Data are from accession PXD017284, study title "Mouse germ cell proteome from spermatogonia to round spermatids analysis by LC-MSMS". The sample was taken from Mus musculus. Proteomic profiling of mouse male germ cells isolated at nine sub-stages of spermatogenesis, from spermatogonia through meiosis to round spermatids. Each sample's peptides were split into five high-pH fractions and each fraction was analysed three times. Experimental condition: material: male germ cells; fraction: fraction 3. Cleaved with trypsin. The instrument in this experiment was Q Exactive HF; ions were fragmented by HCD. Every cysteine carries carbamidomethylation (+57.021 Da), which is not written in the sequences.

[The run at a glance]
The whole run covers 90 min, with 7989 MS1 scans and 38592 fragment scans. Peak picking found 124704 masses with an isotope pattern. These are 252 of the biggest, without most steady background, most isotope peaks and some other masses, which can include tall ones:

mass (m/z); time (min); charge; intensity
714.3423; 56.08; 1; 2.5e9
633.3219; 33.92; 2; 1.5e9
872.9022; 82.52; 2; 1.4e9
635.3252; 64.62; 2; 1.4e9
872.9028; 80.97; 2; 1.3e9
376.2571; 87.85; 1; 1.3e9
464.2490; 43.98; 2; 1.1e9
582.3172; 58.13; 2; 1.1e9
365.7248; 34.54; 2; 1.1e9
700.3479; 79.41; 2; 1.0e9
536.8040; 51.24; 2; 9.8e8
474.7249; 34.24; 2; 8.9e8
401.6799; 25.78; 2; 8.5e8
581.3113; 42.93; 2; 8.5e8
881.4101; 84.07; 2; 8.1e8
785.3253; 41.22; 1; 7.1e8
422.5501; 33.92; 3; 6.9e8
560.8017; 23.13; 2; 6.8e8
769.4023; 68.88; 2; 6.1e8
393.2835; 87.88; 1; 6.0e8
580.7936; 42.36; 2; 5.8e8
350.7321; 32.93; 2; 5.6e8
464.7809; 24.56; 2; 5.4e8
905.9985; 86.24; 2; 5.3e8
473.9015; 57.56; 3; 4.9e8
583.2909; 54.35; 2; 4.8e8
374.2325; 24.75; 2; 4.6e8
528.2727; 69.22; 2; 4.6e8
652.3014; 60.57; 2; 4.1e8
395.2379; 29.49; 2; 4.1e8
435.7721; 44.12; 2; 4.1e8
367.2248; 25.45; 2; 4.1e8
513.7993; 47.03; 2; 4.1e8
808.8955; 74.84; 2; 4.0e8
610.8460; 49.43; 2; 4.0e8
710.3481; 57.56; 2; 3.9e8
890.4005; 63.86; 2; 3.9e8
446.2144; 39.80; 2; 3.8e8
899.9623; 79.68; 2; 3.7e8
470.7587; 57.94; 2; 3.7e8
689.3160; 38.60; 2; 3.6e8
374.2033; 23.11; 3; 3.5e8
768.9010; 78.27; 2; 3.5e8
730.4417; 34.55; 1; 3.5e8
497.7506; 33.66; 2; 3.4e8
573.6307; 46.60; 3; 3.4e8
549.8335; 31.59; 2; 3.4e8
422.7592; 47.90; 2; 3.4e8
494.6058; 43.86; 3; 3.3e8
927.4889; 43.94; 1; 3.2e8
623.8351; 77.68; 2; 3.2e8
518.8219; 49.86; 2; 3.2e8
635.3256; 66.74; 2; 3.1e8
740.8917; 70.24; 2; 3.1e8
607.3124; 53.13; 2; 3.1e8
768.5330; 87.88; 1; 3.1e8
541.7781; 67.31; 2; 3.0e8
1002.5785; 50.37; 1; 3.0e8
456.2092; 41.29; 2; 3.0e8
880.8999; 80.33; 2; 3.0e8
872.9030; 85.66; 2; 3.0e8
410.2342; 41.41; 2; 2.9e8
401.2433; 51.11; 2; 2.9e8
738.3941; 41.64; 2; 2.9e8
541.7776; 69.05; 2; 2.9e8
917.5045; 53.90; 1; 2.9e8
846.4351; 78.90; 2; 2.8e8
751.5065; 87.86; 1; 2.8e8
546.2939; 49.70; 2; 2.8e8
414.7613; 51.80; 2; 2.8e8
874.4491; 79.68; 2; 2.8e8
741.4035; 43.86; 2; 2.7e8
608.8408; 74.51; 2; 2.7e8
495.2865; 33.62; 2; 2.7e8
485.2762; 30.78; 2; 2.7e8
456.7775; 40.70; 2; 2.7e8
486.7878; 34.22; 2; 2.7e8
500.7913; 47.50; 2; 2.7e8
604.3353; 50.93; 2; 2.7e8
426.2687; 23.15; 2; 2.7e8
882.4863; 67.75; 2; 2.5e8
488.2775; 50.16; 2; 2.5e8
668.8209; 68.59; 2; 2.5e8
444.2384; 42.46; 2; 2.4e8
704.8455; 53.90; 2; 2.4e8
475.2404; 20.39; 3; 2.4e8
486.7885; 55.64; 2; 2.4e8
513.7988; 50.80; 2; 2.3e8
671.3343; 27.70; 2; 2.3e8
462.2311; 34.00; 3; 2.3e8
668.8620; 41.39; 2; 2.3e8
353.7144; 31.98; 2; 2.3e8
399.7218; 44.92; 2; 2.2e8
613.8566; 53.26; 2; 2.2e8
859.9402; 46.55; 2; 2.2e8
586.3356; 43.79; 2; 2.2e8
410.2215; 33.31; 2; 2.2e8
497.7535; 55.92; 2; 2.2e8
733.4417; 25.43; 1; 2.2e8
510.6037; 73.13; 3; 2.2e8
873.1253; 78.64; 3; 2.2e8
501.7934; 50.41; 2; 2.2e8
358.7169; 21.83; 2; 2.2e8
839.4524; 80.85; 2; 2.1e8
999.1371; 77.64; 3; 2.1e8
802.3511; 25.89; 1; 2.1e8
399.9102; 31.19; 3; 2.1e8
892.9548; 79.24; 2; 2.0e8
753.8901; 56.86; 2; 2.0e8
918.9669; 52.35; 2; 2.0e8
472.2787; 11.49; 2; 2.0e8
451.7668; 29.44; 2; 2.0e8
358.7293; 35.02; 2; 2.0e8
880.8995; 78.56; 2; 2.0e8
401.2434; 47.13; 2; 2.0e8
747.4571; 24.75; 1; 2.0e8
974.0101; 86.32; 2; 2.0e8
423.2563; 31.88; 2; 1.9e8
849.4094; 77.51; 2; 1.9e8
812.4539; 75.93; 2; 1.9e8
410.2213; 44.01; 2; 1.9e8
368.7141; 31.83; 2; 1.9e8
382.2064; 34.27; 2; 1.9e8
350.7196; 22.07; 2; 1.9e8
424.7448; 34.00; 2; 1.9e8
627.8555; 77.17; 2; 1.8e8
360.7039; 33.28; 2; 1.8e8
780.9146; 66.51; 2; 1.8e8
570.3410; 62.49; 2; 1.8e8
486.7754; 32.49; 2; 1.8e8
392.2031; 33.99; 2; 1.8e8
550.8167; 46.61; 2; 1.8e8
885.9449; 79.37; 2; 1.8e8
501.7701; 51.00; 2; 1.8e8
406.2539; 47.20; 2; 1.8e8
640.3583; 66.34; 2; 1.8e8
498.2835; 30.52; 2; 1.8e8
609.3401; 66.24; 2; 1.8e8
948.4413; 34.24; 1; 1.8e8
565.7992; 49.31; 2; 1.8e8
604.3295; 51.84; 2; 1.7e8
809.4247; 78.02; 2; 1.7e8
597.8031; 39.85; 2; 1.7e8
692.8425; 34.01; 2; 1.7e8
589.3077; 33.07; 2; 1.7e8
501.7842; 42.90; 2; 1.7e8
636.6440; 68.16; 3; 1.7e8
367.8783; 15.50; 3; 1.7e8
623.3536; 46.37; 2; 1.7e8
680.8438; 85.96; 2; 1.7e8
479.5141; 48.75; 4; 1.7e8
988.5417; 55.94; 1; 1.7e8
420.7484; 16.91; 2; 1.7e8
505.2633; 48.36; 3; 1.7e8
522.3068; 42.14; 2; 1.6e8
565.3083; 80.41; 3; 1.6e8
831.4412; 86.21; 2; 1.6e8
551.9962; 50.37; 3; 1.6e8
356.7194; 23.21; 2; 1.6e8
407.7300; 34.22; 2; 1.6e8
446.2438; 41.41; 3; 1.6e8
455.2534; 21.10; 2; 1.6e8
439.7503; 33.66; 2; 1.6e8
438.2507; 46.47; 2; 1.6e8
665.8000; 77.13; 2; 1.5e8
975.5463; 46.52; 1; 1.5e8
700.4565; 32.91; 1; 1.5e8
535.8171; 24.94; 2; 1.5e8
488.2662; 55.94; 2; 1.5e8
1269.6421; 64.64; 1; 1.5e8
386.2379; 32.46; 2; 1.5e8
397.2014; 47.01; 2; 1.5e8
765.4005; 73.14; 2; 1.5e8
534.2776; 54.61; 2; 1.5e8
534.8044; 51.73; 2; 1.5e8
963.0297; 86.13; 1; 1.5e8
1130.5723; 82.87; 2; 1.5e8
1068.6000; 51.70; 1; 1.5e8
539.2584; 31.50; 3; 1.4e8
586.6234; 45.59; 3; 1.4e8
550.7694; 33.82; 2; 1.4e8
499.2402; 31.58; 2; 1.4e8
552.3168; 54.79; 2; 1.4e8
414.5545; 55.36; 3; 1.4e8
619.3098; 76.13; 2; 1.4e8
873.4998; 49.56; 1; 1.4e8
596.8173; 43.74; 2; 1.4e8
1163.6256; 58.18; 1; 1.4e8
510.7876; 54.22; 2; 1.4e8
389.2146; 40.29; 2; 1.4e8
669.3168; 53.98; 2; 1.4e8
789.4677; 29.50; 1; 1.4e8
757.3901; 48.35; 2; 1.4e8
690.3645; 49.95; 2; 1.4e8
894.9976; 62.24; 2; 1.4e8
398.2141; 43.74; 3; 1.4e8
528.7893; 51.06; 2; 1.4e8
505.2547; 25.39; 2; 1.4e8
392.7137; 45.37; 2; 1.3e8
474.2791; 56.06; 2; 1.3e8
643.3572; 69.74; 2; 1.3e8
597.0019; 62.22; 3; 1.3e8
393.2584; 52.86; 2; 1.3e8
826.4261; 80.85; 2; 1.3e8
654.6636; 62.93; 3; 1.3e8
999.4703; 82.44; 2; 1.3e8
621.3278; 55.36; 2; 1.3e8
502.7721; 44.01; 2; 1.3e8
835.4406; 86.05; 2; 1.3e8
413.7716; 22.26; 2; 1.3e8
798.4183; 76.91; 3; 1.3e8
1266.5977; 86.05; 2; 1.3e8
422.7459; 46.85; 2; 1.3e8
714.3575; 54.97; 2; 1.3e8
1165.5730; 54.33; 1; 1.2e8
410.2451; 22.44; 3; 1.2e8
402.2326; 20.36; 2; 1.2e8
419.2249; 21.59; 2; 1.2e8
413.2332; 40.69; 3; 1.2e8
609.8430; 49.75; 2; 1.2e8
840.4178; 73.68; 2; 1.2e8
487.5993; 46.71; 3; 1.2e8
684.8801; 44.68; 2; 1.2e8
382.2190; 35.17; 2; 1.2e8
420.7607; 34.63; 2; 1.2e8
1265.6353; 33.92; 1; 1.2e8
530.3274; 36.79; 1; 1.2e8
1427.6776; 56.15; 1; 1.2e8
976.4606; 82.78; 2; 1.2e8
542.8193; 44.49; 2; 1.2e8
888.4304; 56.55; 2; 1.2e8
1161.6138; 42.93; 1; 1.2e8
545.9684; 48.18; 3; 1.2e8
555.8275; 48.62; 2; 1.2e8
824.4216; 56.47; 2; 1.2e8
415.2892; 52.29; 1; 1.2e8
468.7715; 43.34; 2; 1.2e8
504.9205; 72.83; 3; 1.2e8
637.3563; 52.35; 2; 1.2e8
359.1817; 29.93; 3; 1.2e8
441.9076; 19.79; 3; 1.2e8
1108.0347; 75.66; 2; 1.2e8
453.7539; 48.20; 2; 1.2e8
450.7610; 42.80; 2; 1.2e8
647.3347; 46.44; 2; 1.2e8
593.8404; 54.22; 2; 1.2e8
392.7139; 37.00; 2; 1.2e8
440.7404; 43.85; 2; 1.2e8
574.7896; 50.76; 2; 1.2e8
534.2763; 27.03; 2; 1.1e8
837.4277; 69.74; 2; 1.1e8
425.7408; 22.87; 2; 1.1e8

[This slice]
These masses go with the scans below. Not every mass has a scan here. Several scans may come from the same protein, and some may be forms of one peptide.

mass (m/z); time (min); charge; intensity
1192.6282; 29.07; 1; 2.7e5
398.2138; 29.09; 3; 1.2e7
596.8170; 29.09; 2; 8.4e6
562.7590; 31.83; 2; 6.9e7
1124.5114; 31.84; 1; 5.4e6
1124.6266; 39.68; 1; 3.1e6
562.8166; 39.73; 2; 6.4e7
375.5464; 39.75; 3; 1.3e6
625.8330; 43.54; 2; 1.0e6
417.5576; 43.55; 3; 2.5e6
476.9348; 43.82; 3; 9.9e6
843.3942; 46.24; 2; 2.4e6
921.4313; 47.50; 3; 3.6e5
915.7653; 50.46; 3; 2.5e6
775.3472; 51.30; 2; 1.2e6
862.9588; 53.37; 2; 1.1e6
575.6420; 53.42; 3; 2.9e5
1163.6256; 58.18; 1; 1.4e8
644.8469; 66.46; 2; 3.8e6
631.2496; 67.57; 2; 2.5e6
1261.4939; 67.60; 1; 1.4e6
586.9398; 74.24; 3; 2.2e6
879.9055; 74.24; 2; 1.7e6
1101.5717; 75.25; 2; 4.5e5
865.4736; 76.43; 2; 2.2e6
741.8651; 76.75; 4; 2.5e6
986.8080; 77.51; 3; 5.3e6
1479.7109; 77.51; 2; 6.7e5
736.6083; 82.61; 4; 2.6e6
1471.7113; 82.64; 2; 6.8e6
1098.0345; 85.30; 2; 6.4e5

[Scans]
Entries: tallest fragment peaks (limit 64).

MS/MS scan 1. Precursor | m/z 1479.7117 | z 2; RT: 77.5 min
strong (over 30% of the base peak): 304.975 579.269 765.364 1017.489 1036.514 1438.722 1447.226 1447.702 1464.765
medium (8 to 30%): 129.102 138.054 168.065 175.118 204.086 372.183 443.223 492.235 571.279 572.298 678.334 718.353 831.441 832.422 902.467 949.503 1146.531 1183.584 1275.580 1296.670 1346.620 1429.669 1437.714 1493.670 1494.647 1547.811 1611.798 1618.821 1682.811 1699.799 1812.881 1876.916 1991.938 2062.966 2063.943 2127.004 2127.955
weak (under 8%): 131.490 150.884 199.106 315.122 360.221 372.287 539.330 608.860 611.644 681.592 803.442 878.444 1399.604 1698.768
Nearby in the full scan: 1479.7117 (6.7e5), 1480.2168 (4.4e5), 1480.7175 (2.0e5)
Fragment annotation: y1 at 175.118; b3 at 372.183; b4 at 443.223; y4 at 492.235; b5 at 571.279; y5 at 579.269; y6 at 678.334; b6 at 718.353; y7 at 765.364; b7 at 831.441; y8 at 878.444; b8 at 902.467; y9 at 949.503; b9 at 1017.489; y10 at 1036.514; b10 at 1146.531; y11 at 1183.584; b11 at 1275.580; y12 at 1296.670; b12 at 1346.620; y14 at 1464.765; b13 at 1493.670; y15 at 1611.798; y16 at 1682.811; y18-64 at 1876.916; b18-17 at 1991.938; b19-17 at 2062.966; y20 at 2127.004
Suggested sequence: KDQAQFLADEEAM(ox)PALFSALSVSSTER as its M+1 isotope (very strong, 99%)
From: Scm polycomb group protein like 2 (Scml2, B1AVB3)

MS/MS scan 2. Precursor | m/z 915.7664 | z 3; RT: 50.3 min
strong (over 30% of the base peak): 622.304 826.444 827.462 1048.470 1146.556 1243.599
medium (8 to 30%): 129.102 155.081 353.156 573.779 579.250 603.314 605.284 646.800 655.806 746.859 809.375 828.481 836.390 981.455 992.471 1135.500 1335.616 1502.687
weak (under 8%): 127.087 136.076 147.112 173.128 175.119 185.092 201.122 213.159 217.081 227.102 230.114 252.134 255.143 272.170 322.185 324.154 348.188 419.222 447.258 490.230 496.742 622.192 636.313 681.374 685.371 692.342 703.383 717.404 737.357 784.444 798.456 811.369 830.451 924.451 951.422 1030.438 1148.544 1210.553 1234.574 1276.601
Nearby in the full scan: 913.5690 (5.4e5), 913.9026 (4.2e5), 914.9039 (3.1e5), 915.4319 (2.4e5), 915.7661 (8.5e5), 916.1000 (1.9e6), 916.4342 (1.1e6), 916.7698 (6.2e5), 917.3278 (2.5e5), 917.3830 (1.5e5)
Fragment annotation: Imm-Y at 136.076; y1 at 175.119; internal PPG at 252.134; y2-17 at 255.143; y2 at 272.170; internal PEP at 324.154; b4 at 490.230; y9^2 at 496.742; y11^2 at 573.779; b5 at 603.314; y12^2 at 622.304; y5 at 636.313; y6 at 737.357; y9 at 992.471; y11 at 1146.556; y24-18^2 at 1234.574; y12 at 1243.599; b12 at 1276.601; b14 at 1502.687
Suggested sequence: MKETIQGTGSWGPEPPGPGTTYSNPR (strong, 90%)
From: Sentrin-specific protease 3 (Senp3, Q9EP97)

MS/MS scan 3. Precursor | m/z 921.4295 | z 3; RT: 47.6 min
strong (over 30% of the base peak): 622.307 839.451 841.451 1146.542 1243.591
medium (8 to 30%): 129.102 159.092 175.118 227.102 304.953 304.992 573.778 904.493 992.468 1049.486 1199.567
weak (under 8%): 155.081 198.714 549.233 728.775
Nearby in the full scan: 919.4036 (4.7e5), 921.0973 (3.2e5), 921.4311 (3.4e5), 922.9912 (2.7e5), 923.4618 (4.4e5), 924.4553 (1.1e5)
Fragment annotation: internal GP at 155.081; Imm-W at 159.092; y1 at 175.118; internal PE at 227.102; y11^2 at 573.778; y12^2 at 622.307; y9 at 992.468; b10 at 1049.486; y11 at 1146.542; y12 at 1243.591
Suggested sequence: M(ox)KETIQGTGSWGPEPPGPGTTYSNPR as its M+1 isotope (weak, 60%)
From: Sentrin-specific protease 3 (Senp3, Q9EP97), if the peptide is right

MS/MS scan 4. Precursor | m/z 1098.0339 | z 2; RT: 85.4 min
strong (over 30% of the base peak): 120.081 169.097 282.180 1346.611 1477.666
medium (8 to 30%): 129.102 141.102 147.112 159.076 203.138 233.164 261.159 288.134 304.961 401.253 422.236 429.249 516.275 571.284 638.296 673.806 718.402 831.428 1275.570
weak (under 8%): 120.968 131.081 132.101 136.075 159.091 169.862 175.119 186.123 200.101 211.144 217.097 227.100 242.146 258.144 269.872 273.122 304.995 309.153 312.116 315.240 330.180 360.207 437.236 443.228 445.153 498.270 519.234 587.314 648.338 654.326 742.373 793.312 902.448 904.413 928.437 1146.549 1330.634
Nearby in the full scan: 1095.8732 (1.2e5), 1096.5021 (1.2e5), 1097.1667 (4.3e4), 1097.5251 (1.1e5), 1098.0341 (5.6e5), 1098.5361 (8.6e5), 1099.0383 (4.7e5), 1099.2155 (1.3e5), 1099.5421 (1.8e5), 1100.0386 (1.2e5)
Fragment annotation: Imm-F at 120.081; y1 at 132.101; y2 at 203.138; b2-17 at 227.100; internal PAL at 282.180; internal PALF at 429.249; y4 at 437.236; b4 at 443.228; internal ADEE at 445.153; b5 at 571.284; internal PALFSA at 587.314; b11^2 at 638.296; b12^2 at 673.806; y7 at 718.402; b7 at 831.428; b10 at 1146.549; b11 at 1275.570; b12 at 1346.611; b13 at 1477.666
Suggested sequence: KDQAQFLADEEAMPALFSAL (very strong, 99%)
From: Scm polycomb group protein like 2 (Scml2, B1AVB3)

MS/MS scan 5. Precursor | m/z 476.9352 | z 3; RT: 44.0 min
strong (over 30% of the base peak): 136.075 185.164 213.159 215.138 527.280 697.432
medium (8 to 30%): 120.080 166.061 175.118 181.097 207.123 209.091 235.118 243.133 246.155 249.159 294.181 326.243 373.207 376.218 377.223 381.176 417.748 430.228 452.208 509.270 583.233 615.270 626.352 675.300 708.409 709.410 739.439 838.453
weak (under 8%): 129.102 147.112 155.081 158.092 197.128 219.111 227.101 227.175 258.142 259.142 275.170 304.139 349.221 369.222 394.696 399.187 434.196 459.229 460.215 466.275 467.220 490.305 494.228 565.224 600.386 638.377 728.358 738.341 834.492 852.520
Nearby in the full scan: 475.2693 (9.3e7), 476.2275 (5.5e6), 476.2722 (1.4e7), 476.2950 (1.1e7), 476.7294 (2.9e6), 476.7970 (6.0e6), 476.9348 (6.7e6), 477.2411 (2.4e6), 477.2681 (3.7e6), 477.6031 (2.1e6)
Fragment annotation: y1-17 at 158.092; y1 at 175.118; b2-18 at 209.091; b2 at 227.101; y6^2 at 349.221; y7^2 at 417.748; y8^2 at 466.275; y5 at 600.386; y6 at 697.432; y7 at 834.492
Suggested sequence: EPLASPHPAQLLR (very strong, 99%)
From: Apoptotic chromatin condensation inducer in the nucleus (Acin1, Q9JIX8)

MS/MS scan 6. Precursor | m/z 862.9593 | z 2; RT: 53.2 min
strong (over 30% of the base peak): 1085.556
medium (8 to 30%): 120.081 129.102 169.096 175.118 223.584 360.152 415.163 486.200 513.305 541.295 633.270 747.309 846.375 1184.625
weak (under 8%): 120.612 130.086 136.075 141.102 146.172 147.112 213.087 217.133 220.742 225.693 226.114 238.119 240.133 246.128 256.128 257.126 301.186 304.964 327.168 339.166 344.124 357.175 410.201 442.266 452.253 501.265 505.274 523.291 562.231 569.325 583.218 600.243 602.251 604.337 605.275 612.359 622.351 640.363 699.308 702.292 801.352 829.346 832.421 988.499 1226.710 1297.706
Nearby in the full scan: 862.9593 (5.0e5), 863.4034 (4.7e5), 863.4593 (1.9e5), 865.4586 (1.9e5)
Fragment annotation: a2 at 141.102; b2 at 169.096; y1 at 175.118; internal PAS-18 at 238.119; b3 at 240.133; internal PAS at 256.128; b4 at 327.168; internal PAST at 357.175; b5-18 at 410.201; b6-18 at 523.291; b6 at 541.295; internal PASTLV at 569.325; b7-18 at 622.351; b7 at 640.363; y8 at 832.421; y10 at 988.499; y11 at 1085.556; y12 at 1184.625; y13 at 1297.706
Suggested sequence: APASTLVPGVSEVSASPR (very strong, 99%)
From: Snf2-related CREBBP activator protein (Srcap, A0A087WQ44)

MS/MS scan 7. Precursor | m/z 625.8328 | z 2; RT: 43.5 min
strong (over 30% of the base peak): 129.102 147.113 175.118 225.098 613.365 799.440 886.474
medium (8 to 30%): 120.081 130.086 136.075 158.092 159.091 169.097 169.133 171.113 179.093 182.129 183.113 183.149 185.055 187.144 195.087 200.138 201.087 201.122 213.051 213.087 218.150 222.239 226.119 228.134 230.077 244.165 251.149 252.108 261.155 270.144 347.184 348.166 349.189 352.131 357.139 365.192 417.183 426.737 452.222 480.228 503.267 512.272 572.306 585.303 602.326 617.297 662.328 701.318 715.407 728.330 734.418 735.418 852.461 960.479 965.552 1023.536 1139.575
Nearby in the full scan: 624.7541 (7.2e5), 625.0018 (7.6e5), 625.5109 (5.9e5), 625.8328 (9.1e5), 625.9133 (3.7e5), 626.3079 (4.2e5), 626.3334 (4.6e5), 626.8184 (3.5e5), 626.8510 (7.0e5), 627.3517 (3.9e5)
Fragment annotation: y1-17 at 158.092; Imm-W at 159.091; y1 at 175.118; a2 at 200.138; b2 at 228.134; b3-18 at 347.184; b3-17 at 348.166; b3 at 365.192; b4 at 452.222; y8-18^2 at 503.267; y8^2 at 512.272; y5 at 613.365; y6 at 799.440; y7 at 886.474; y8 at 1023.536
Suggested sequence: LNHSWPIVER (very strong, 99%)
From: SURP and G-patch domain-containing protein 2 (Sugp2, Q8CH09)

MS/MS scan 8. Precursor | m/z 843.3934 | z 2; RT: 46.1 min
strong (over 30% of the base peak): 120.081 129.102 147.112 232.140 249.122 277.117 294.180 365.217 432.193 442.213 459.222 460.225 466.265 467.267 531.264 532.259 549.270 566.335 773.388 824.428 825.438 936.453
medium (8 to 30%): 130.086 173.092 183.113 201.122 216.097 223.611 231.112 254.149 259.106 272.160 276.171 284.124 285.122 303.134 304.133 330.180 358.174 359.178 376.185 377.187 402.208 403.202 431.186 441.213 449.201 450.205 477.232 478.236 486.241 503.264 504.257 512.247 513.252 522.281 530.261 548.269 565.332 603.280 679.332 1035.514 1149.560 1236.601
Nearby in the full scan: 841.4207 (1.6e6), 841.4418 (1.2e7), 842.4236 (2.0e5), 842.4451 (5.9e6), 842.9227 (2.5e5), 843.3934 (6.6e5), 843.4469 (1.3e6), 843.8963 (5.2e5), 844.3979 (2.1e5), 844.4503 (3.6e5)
Fragment annotation: Imm-F at 120.081; y2 at 232.140; b3-18 at 304.133; b4-18 at 432.193; b4 at 450.205; y10-17^2 at 460.225; y7 at 603.280; y9 at 773.388; y10 at 936.453; y11 at 1035.514; y12 at 1149.560; y13 at 1236.601
Suggested sequence: FSSQSNVYGLAGGADGR (strong, 90%)
From: KICSTOR complex protein kaptin (Kptn, Q8VCX6)

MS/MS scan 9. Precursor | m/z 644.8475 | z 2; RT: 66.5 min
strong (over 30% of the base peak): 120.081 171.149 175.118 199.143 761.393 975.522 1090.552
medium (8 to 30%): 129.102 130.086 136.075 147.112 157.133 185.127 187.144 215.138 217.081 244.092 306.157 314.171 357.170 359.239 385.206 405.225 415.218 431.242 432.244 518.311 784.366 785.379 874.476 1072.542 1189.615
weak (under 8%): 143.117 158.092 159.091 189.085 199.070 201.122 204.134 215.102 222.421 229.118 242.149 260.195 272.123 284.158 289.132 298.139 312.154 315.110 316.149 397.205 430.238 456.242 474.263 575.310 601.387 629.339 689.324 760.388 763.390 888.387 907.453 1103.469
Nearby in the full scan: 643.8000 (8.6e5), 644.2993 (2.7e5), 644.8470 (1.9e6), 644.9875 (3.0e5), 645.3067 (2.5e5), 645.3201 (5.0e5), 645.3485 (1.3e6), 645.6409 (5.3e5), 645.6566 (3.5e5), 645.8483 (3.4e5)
Fragment annotation: y1-17 at 158.092; a2 at 171.149; y1 at 175.118; internal TI-28 at 187.144; internal DT-28 at 189.085; internal DT-18 at 199.070; b2 at 199.143; internal ID-28 at 201.122; internal VD at 215.102; internal TI at 215.138; internal DT at 217.081; internal ID at 229.118; internal QL at 242.149; internal DQ at 244.092; y2-17 at 289.132; internal VDT-18 at 298.139; y2 at 306.157; b3 at 314.171; internal VDT at 316.149; b4-18 at 397.205; y3 at 405.225; b4 at 415.218; internal DQLV at 456.242; y4 at 518.311; y5-17 at 629.339; y6 at 761.393; y7 at 874.476; y8 at 975.522; y9-18 at 1072.542; y9 at 1090.552; y10 at 1189.615
Suggested sequence: VVDTIDQLVMR (very strong, 99%)
From: SURP and G-patch domain-containing protein 2 (Sugp2, Q8CH09)

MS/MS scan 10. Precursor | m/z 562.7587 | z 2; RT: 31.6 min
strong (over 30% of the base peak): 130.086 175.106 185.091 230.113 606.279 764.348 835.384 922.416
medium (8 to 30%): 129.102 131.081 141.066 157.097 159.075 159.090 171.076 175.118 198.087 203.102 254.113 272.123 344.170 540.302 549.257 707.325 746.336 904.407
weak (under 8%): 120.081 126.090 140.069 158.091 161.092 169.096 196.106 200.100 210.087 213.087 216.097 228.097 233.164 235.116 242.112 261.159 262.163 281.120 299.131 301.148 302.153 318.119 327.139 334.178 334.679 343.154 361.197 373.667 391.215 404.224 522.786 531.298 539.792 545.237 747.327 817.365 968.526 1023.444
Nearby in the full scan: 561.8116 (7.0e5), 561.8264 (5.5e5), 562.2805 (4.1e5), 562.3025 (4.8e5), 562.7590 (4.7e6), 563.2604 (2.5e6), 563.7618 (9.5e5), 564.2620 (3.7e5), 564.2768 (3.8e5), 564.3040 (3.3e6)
Fragment annotation: internal SA-28 at 131.081; internal SA-18 at 141.066; y1-17 at 158.091; internal SA at 159.075; Imm-W at 159.090; a2 at 175.106; y1 at 175.118; b2-18 at 185.091; internal SAG-18 at 198.087; b2 at 203.102; internal SAG at 216.097; internal AGT at 230.113; b3-18 at 272.123; y2-17 at 344.170; y2 at 361.197; y4 at 549.257; y5 at 606.279; y6 at 707.325; y7-18 at 746.336; y7-17 at 747.327; y7 at 764.348; y8 at 835.384; y9-18 at 904.407; y9 at 922.416
Suggested sequence: TTSAGTGGMWR (very strong, 99%)
From: Protein transport protein Sec61 subunit beta (Sec61b, Q9CQS8)

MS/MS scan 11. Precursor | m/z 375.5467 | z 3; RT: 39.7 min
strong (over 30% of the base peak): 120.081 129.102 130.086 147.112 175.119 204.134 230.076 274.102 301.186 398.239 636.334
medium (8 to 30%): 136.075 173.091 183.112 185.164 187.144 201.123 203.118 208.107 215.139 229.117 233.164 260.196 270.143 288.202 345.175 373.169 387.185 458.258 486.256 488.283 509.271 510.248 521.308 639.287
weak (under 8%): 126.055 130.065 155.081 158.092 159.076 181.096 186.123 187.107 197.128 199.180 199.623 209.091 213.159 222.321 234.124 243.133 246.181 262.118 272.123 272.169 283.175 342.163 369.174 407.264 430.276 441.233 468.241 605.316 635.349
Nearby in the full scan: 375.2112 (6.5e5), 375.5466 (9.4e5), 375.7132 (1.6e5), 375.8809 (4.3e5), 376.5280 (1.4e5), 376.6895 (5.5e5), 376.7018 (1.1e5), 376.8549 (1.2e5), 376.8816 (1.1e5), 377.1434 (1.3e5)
Fragment annotation: y1-18 at 129.102; y1-17 at 130.086; y1 at 147.112; y2-18 at 186.123; y2-17 at 187.107; a2 at 187.144; b2-18 at 197.128; y4^2 at 199.623; y2 at 204.134; b2 at 215.139; internal GDV at 272.123; internal TGD at 274.102; y3-18 at 283.175; y3 at 301.186; b4-18 at 369.174; internal TGDV at 373.169; b4 at 387.185; y4 at 398.239; a5 at 458.258; b5-18 at 468.241; b5 at 486.256; y5-17 at 509.271
Suggested sequence: LTGDVLQPPGK (very strong, 99%)
From: Scm polycomb group protein like 2 (Scml2, B1AVB3)

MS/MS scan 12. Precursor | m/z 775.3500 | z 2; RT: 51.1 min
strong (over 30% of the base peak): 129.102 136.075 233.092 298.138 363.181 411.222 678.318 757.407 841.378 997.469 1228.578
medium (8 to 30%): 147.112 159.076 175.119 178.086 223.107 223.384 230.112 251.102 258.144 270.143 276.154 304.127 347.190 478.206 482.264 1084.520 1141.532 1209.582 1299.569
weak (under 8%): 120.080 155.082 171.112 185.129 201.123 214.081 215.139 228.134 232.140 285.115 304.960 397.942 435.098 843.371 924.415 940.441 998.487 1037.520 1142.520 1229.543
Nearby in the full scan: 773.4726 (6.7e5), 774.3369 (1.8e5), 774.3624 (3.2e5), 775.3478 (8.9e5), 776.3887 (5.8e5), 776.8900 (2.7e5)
Fragment annotation: Imm-Y at 136.075; internal SA at 159.076; y1 at 175.119; internal SL at 201.123; a2 at 223.107; y2 at 232.140; b2-18 at 233.092; b2 at 251.102; b3-18 at 304.127; y3 at 363.181; y4 at 478.206; y6 at 678.318; y7 at 841.378; y8 at 940.441; y9 at 997.469; y10 at 1084.520; y11 at 1141.532; y12 at 1228.578
Suggested sequence: YSASGSGVYSLDMGR (very strong, 99%)
From: SURP and G-patch domain-containing protein 2 (Sugp2, Q8CH09)

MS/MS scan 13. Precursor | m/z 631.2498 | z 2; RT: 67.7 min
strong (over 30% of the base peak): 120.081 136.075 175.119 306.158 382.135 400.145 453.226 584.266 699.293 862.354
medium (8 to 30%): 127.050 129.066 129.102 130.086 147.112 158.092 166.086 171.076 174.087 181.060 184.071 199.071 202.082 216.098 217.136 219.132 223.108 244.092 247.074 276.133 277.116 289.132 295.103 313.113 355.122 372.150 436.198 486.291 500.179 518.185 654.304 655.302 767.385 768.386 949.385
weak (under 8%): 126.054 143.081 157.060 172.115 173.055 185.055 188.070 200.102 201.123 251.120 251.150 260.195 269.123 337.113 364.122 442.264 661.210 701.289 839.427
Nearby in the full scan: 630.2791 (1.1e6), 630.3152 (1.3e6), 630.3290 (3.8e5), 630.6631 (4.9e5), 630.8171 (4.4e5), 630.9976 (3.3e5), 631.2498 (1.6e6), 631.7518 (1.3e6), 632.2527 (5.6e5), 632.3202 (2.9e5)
Fragment annotation: Imm-F at 120.081; Imm-Y at 136.075; y1-17 at 158.092; a2 at 171.076; internal SN-28 at 174.087; y1 at 175.119; b2-18 at 181.060; internal SN-18 at 184.071; b2 at 199.071; internal SN at 202.082; internal DM at 247.074; y2-17 at 289.132; b3-18 at 295.103; y2 at 306.158; b3 at 313.113; a4 at 372.150; b4-18 at 382.135; b4 at 400.145; y3-17 at 436.198; y3 at 453.226; y4 at 584.266; b6-17 at 661.210; y5 at 699.293; y6 at 862.354; y7 at 949.385
Suggested sequence: (pyro)-QSNSYDMFMR (very strong, 99%)
From: Aspartate--tRNA ligase, cytoplasmic (Dars1, Q922B2)

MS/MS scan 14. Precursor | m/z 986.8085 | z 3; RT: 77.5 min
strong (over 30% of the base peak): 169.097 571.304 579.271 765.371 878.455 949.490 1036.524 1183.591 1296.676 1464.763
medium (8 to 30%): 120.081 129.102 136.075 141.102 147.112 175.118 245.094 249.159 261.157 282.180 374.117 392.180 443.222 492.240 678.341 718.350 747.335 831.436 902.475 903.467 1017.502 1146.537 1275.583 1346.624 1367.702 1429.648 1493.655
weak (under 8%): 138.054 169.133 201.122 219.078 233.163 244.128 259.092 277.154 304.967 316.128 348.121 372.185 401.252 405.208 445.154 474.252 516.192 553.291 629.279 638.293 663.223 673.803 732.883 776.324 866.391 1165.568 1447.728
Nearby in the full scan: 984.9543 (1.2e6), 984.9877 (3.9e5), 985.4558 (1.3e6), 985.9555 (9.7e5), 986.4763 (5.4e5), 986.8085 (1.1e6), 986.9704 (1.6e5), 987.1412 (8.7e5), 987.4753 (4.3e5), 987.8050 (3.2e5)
Fragment annotation: Imm-F at 120.081; internal PA-28 at 141.102; internal PA at 169.097; y1 at 175.118; internal LS at 201.122; internal AM(ox) at 219.078; internal FL-28 at 233.163; b2 at 244.128; internal M(ox)P at 245.094; internal EE at 259.092; internal FL at 261.157; internal PAL at 282.180; internal EAM(ox) at 348.121; b3 at 372.185; internal DEE at 374.117; y3 at 405.208; b4 at 443.222; internal ADEE at 445.154; y4 at 492.240; y5 at 579.271; b11^2 at 638.293; y6 at 678.341; b6 at 718.350; y14^2 at 732.883; b13^2 at 747.335; y7 at 765.371; b7 at 831.436; y8 at 878.455; b8 at 902.475; y9 at 949.490; b9 at 1017.502; y10 at 1036.524; b10 at 1146.537; y11-18 at 1165.568; y11 at 1183.591; b11 at 1275.583; y12 at 1296.676; b12 at 1346.624; y13 at 1367.702; b13-64 at 1429.648; y14-17 at 1447.728; y14 at 1464.763; b13 at 1493.655
Suggested sequence: KDQAQFLADEEAM(ox)PALFSALSVSSTER as its M+1 isotope (very strong, 99%)
From: Scm polycomb group protein like 2 (Scml2, B1AVB3)

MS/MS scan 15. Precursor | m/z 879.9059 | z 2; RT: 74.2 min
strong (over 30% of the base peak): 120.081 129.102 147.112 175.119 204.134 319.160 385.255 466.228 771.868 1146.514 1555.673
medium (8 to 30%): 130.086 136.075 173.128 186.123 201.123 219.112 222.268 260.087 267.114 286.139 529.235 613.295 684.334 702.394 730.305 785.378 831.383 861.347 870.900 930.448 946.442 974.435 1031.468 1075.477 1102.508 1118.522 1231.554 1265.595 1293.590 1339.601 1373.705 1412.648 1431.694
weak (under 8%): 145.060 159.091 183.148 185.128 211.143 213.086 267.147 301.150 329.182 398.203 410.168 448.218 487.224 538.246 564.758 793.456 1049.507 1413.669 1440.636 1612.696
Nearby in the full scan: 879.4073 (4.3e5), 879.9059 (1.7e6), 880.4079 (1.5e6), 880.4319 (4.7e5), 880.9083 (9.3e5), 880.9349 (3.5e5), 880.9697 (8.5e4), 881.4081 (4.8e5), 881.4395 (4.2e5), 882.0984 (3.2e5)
Fragment annotation: Imm-F at 120.081; y1-18 at 129.102; y1-17 at 130.086; y1 at 147.112; y2-18 at 186.123; y2 at 204.134; internal AF at 219.112; y3-18 at 301.150; y3 at 319.160; internal FFD at 410.168; y4-18 at 448.218; y4 at 466.228; b4 at 487.224; b10-18^2 at 529.235; b10^2 at 538.246; b11-18^2 at 564.758; y5 at 613.295; y6 at 684.334; b7 at 730.305; y14^2 at 771.868; y7 at 785.378; b8 at 861.347; prec-18^2 at 870.900; a9 at 946.442; b9 at 974.435; b10 at 1075.477; a11 at 1118.522; b11 at 1146.514; a12 at 1265.595; b12 at 1293.590; a13 at 1412.648; b13 at 1440.636; b14 at 1555.673; b15 at 1612.696
Suggested sequence: TDNRGGEMITAFFDGK (very strong, 99%)
From: Scm polycomb group protein like 2 (Scml2, B1AVB3)

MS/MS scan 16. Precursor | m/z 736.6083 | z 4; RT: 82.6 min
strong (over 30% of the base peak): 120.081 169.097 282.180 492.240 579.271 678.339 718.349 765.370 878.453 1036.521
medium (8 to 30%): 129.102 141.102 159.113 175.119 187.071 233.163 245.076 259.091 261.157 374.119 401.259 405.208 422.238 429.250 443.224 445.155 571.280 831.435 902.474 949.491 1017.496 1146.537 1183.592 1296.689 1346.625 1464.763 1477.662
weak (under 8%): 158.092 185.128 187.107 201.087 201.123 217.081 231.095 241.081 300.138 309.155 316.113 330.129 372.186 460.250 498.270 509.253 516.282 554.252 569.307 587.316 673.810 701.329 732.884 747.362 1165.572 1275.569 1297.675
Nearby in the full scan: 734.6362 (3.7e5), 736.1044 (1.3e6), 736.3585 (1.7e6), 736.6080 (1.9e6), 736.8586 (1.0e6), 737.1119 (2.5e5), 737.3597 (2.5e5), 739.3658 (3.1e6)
Fragment annotation: Imm-F at 120.081; internal PA-28 at 141.102; y1-17 at 158.092; internal SV-28 at 159.113; internal PA at 169.097; y1 at 175.119; internal LA at 185.128; internal AD at 187.071; internal SV at 187.107; internal EA at 201.087; internal LS at 201.123; internal DE-28 at 217.081; internal TE at 231.095; internal FL-28 at 233.163; internal EE-18 at 241.081; internal DE at 245.076; internal EE at 259.091; internal FL at 261.157; internal PAL at 282.180; internal AMP at 300.138; internal ADE at 316.113; internal EEA at 330.129; b3 at 372.186; internal DEE at 374.119; y3 at 405.208; internal PALF at 429.250; b4 at 443.224; internal ADEE at 445.155; internal AQFL at 460.250; y4 at 492.240; b9^2 at 509.253; internal PALFS at 516.282; b5-17 at 554.252; b5 at 571.280; y5 at 579.271; internal PALFSA at 587.316; b12^2 at 673.810; y6 at 678.339; b6-17 at 701.329; b6 at 718.349; y14^2 at 732.884; y7-18 at 747.362; y7 at 765.370; b7 at 831.435; y8 at 878.453; b8 at 902.474; y9 at 949.491; b9 at 1017.496; y10 at 1036.521; b10 at 1146.537; y11-18 at 1165.572; y11 at 1183.592; b11 at 1275.569; b12 at 1346.625; y14 at 1464.763; b13 at 1477.662
Suggested sequence: KDQAQFLADEEAMPALFSALSVSSTER as its M+2 isotope (very strong, 99%)
From: Scm polycomb group protein like 2 (Scml2, B1AVB3)

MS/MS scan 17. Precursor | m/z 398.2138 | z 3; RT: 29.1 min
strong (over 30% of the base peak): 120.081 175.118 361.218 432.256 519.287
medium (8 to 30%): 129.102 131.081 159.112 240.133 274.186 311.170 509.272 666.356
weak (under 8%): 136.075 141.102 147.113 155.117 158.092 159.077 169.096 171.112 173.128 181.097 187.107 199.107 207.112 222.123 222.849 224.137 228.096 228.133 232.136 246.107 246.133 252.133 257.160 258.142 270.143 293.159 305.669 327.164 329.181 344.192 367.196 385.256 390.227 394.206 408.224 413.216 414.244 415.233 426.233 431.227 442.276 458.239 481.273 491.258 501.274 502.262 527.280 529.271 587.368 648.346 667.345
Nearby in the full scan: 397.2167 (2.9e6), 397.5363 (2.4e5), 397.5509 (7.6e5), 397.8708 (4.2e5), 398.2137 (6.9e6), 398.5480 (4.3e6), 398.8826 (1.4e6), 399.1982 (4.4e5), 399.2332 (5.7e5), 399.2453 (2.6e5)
Fragment annotation: Imm-F at 120.081; internal SA-28 at 131.081; internal AP-28 at 141.102; y1-17 at 158.092; internal SA at 159.077; internal SV-28 at 159.112; internal AP at 169.096; internal PT-28 at 171.112; y1 at 175.118; internal PT-18 at 181.097; internal SV at 187.107; internal PT at 199.107; internal SAS-18 at 228.096; b2-18 at 240.133; internal SAS at 246.107; internal APT-18 at 252.133; y2-17 at 257.160; b2 at 258.142; internal APT at 270.143; y2 at 274.186; b3-18 at 311.170; b3 at 329.181; y3-17 at 344.192; y3 at 361.218; b4-18 at 408.224; y4-18 at 414.244; b4 at 426.233; y4 at 432.256; y5-18 at 501.274; y5-17 at 502.262; b5-18 at 509.272; y5 at 519.287; b5 at 527.280; y6-18 at 648.346; y6 at 666.356
Suggested sequence: EKAPTFSASVR (very strong, 99%)
From: Apoptotic chromatin condensation inducer in the nucleus (Acin1, Q9JIX8)

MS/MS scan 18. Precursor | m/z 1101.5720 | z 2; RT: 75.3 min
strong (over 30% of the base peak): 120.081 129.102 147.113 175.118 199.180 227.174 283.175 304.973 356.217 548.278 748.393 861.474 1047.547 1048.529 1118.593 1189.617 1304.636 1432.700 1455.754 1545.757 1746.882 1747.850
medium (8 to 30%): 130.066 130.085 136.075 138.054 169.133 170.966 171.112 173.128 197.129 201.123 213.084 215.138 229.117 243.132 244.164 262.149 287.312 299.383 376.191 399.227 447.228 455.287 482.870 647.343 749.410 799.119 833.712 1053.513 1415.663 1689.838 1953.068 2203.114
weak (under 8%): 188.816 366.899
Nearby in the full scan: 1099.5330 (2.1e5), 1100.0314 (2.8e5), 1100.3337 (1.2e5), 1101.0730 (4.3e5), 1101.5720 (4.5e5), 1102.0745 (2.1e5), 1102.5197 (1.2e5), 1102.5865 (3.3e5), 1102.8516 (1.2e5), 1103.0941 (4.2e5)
Fragment annotation: internal SL-28 at 173.128; y1 at 175.118; internal LT-18 at 197.129; a2 at 199.180; internal SL at 201.123; internal LT at 215.138; b2 at 227.174; internal EV at 229.117; internal LE at 243.132; y2 at 262.149; b3 at 356.217; y3 at 376.191; y4 at 447.228; b4 at 455.287; y5 at 548.278; y6 at 647.343; y7 at 748.393; y8 at 861.474; y10 at 1047.547; y11 at 1118.593; y12 at 1189.617; y13 at 1304.636; y14-17 at 1415.663; y14 at 1432.700; y15 at 1545.757; y17 at 1689.838; y18 at 1746.882
Suggested sequence: ILEVGGSLQDAAGELTVTANSR as its M+1 isotope (very strong, 99%)
From: Protein unc-45 homolog A (Unc45a, Q99KD5)

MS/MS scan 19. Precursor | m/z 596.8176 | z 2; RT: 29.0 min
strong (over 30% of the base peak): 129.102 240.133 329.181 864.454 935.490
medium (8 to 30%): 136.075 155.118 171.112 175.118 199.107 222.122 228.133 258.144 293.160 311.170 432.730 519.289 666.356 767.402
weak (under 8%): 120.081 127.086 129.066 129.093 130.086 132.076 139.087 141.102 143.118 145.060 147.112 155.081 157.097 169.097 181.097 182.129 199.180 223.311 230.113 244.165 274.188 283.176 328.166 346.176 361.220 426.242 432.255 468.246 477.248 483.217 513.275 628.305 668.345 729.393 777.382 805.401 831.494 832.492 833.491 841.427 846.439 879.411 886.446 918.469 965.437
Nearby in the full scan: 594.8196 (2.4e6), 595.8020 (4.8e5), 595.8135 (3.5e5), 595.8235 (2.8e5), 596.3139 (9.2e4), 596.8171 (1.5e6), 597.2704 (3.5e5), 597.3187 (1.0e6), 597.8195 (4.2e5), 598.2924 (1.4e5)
The same neutral mass as scan 17, in a different charge state and at about the same time. The peaks in common include scan 17's b2, b3, y1, y2, y3, y4, y5 and y6.
Fragment annotation: Imm-F at 120.081; internal AP-28 at 141.102; internal AP at 169.097; internal PT-28 at 171.112; y1 at 175.118; internal PT-18 at 181.097; internal PT at 199.107; b2-18 at 240.133; b2 at 258.144; y2 at 274.188; b3-18 at 311.170; internal PTF-18 at 328.166; b3 at 329.181; internal PTF at 346.176; y3 at 361.220; y4 at 432.255; y8^2 at 432.730; y9^2 at 468.246; y5 at 519.289; y6 at 666.356; y7 at 767.402; y8-18 at 846.439; y8 at 864.454; y9-17 at 918.469; y9 at 935.490
Suggested sequence: EKAPTFSASVR (very strong, 99%)
From: Apoptotic chromatin condensation inducer in the nucleus (Acin1, Q9JIX8)

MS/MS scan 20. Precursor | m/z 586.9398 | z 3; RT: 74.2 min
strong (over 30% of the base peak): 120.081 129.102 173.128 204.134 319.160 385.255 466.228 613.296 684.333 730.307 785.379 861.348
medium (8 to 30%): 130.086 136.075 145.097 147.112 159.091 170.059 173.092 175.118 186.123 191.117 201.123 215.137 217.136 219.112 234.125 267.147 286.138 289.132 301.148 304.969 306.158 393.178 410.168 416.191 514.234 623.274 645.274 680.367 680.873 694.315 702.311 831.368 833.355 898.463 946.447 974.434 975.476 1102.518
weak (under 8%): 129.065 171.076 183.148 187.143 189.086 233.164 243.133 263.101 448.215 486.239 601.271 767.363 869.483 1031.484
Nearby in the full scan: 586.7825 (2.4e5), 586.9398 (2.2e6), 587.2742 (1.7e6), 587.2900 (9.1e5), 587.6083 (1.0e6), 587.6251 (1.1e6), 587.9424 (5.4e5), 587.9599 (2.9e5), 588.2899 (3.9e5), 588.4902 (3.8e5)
Same neutral mass as scan 15, in a different charge state and at about the same time. The peaks in common include scan 15's b9, y1, y2, y3, y4, y5, y6 and y7.
Fragment annotation: Imm-F at 120.081; y1-18 at 129.102; y1-17 at 130.086; internal TA-28 at 145.097; y1 at 147.112; internal TA at 173.092; y2-18 at 186.123; internal IT-28 at 187.143; a2 at 189.086; internal AF-28 at 191.117; y2 at 204.134; internal IT at 215.137; internal AF at 219.112; internal FD at 263.101; y3-18 at 301.148; y3 at 319.160; internal FFD at 410.168; y4-18 at 448.215; y4 at 466.228; b6 at 601.271; y5 at 613.296; y6 at 684.333; a7 at 702.311; b7 at 730.307; y7-18 at 767.363; y7 at 785.379; a8 at 833.355; b8 at 861.348; y8 at 898.463; b9 at 974.434
Suggested sequence: TDNRGGEMITAFFDGK (very strong, 99%)
From: Scm polycomb group protein like 2 (Scml2, B1AVB3)

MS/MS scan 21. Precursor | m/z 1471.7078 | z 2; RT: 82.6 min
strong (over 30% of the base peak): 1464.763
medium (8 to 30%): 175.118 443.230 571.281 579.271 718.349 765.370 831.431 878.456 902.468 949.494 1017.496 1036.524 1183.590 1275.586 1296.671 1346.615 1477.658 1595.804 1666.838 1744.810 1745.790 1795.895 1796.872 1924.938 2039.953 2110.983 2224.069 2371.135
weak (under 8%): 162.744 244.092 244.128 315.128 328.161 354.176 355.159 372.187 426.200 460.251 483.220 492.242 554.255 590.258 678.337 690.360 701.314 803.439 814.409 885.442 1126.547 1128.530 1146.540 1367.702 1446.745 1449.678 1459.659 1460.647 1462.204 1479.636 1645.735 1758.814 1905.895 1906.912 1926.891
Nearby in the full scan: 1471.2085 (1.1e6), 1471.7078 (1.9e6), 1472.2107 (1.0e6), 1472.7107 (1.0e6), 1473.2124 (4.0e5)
Fragment annotation: y1 at 175.118; internal DQ at 244.092; b2 at 244.128; internal DQA at 315.128; internal QAQ at 328.161; b3-18 at 354.176; b3-17 at 355.159; b3 at 372.187; b4-17 at 426.200; internal AQFL at 460.251; y4 at 492.242; b5-17 at 554.255; b5 at 571.281; y5 at 579.271; y6 at 678.337; b6 at 718.349; y7 at 765.370; a7 at 803.439; b7-17 at 814.409; b7 at 831.431; y8 at 878.456; b8-17 at 885.442; b8 at 902.468; y9 at 949.494; b9 at 1017.496; y10 at 1036.524; b10-18 at 1128.530; b10 at 1146.540; y11 at 1183.590; b11 at 1275.586; y12 at 1296.671; b12 at 1346.615; y13 at 1367.702; y14-18 at 1446.745; b13-18 at 1459.659; prec-18^2 at 1462.204; y14 at 1464.763; b13 at 1477.658; y15 at 1595.804; b15 at 1645.735; y16 at 1666.838; b16 at 1758.814; y17 at 1795.895; b17 at 1905.895; y18-18 at 1906.912; y18 at 1924.938; y19 at 2039.953; y20 at 2110.983; y21 at 2224.069; y22 at 2371.135
Suggested sequence: KDQAQFLADEEAMPALFSALSVSSTER as its M+1 isotope (very strong, 99%)
From: Scm polycomb group protein like 2 (Scml2, B1AVB3)

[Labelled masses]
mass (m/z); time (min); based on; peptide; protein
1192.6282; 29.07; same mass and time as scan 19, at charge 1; EKAPTFSASVR; Acin1
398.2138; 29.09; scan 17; EKAPTFSASVR; Acin1
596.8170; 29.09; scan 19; EKAPTFSASVR; Acin1
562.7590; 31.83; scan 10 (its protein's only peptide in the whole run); TTSAGTGGMWR; Sec61b (rests on one peptide)
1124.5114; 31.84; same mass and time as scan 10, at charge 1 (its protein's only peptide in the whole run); TTSAGTGGMWR; Sec61b (rests on one peptide)
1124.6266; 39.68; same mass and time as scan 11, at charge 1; LTGDVLQPPGK; Scml2
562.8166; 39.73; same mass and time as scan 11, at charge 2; LTGDVLQPPGK; Scml2
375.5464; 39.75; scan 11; LTGDVLQPPGK; Scml2
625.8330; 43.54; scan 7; LNHSWPIVER; Sugp2
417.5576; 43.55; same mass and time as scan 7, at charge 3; LNHSWPIVER; Sugp2
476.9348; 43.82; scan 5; EPLASPHPAQLLR; Acin1
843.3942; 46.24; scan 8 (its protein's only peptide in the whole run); FSSQSNVYGLAGGADGR; Kptn (rests on one peptide)
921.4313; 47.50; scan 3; M(ox)KETIQGTGSWGPEPPGPGTTYSNPR as its M+1 isotope (uncertain); Senp3, if the peptide is right
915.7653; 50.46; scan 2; MKETIQGTGSWGPEPPGPGTTYSNPR; Senp3
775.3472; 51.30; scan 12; YSASGSGVYSLDMGR; Sugp2
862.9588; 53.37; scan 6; APASTLVPGVSEVSASPR; Srcap
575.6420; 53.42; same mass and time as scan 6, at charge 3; APASTLVPGVSEVSASPR; Srcap
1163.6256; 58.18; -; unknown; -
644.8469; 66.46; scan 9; VVDTIDQLVMR; Sugp2
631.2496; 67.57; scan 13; (pyro)-QSNSYDMFMR; Dars1
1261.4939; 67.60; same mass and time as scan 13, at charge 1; (pyro)-QSNSYDMFMR; Dars1
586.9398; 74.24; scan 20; TDNRGGEMITAFFDGK; Scml2
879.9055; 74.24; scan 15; TDNRGGEMITAFFDGK; Scml2
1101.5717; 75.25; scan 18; ILEVGGSLQDAAGELTVTANSR as its M+1 isotope; Unc45a
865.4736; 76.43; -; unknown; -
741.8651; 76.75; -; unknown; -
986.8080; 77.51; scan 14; KDQAQFLADEEAM(ox)PALFSALSVSSTER as its M+1 isotope; Scml2
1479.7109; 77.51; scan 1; KDQAQFLADEEAM(ox)PALFSALSVSSTER as its M+1 isotope; Scml2
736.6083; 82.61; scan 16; KDQAQFLADEEAMPALFSALSVSSTER as its M+2 isotope; Scml2
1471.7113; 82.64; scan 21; KDQAQFLADEEAMPALFSALSVSSTER as its M+1 isotope; Scml2
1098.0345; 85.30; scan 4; KDQAQFLADEEAMPALFSAL; Scml2

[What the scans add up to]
- Scans 1, 4, 11, 14, 15, 16, 20 and 21: 4 peptides of Scm polycomb group protein like 2 (Scml2, B1AVB3). These scans cover residues 209-219, 592-618 and 795-810 of its 969 residues.
- Scans 5, 17 and 19: 2 peptides of Apoptotic chromatin condensation inducer in the nucleus (Acin1, Q9JIX8). These scans cover residues 464-476 and 695-705 of its 1338 residues.
- Scans 7, 9 and 12: 3 peptides of SURP and G-patch domain-containing protein 2 (Sugp2, Q8CH09). These scans cover residues 60-74, 569-579 and 623-632 of its 1067 residues.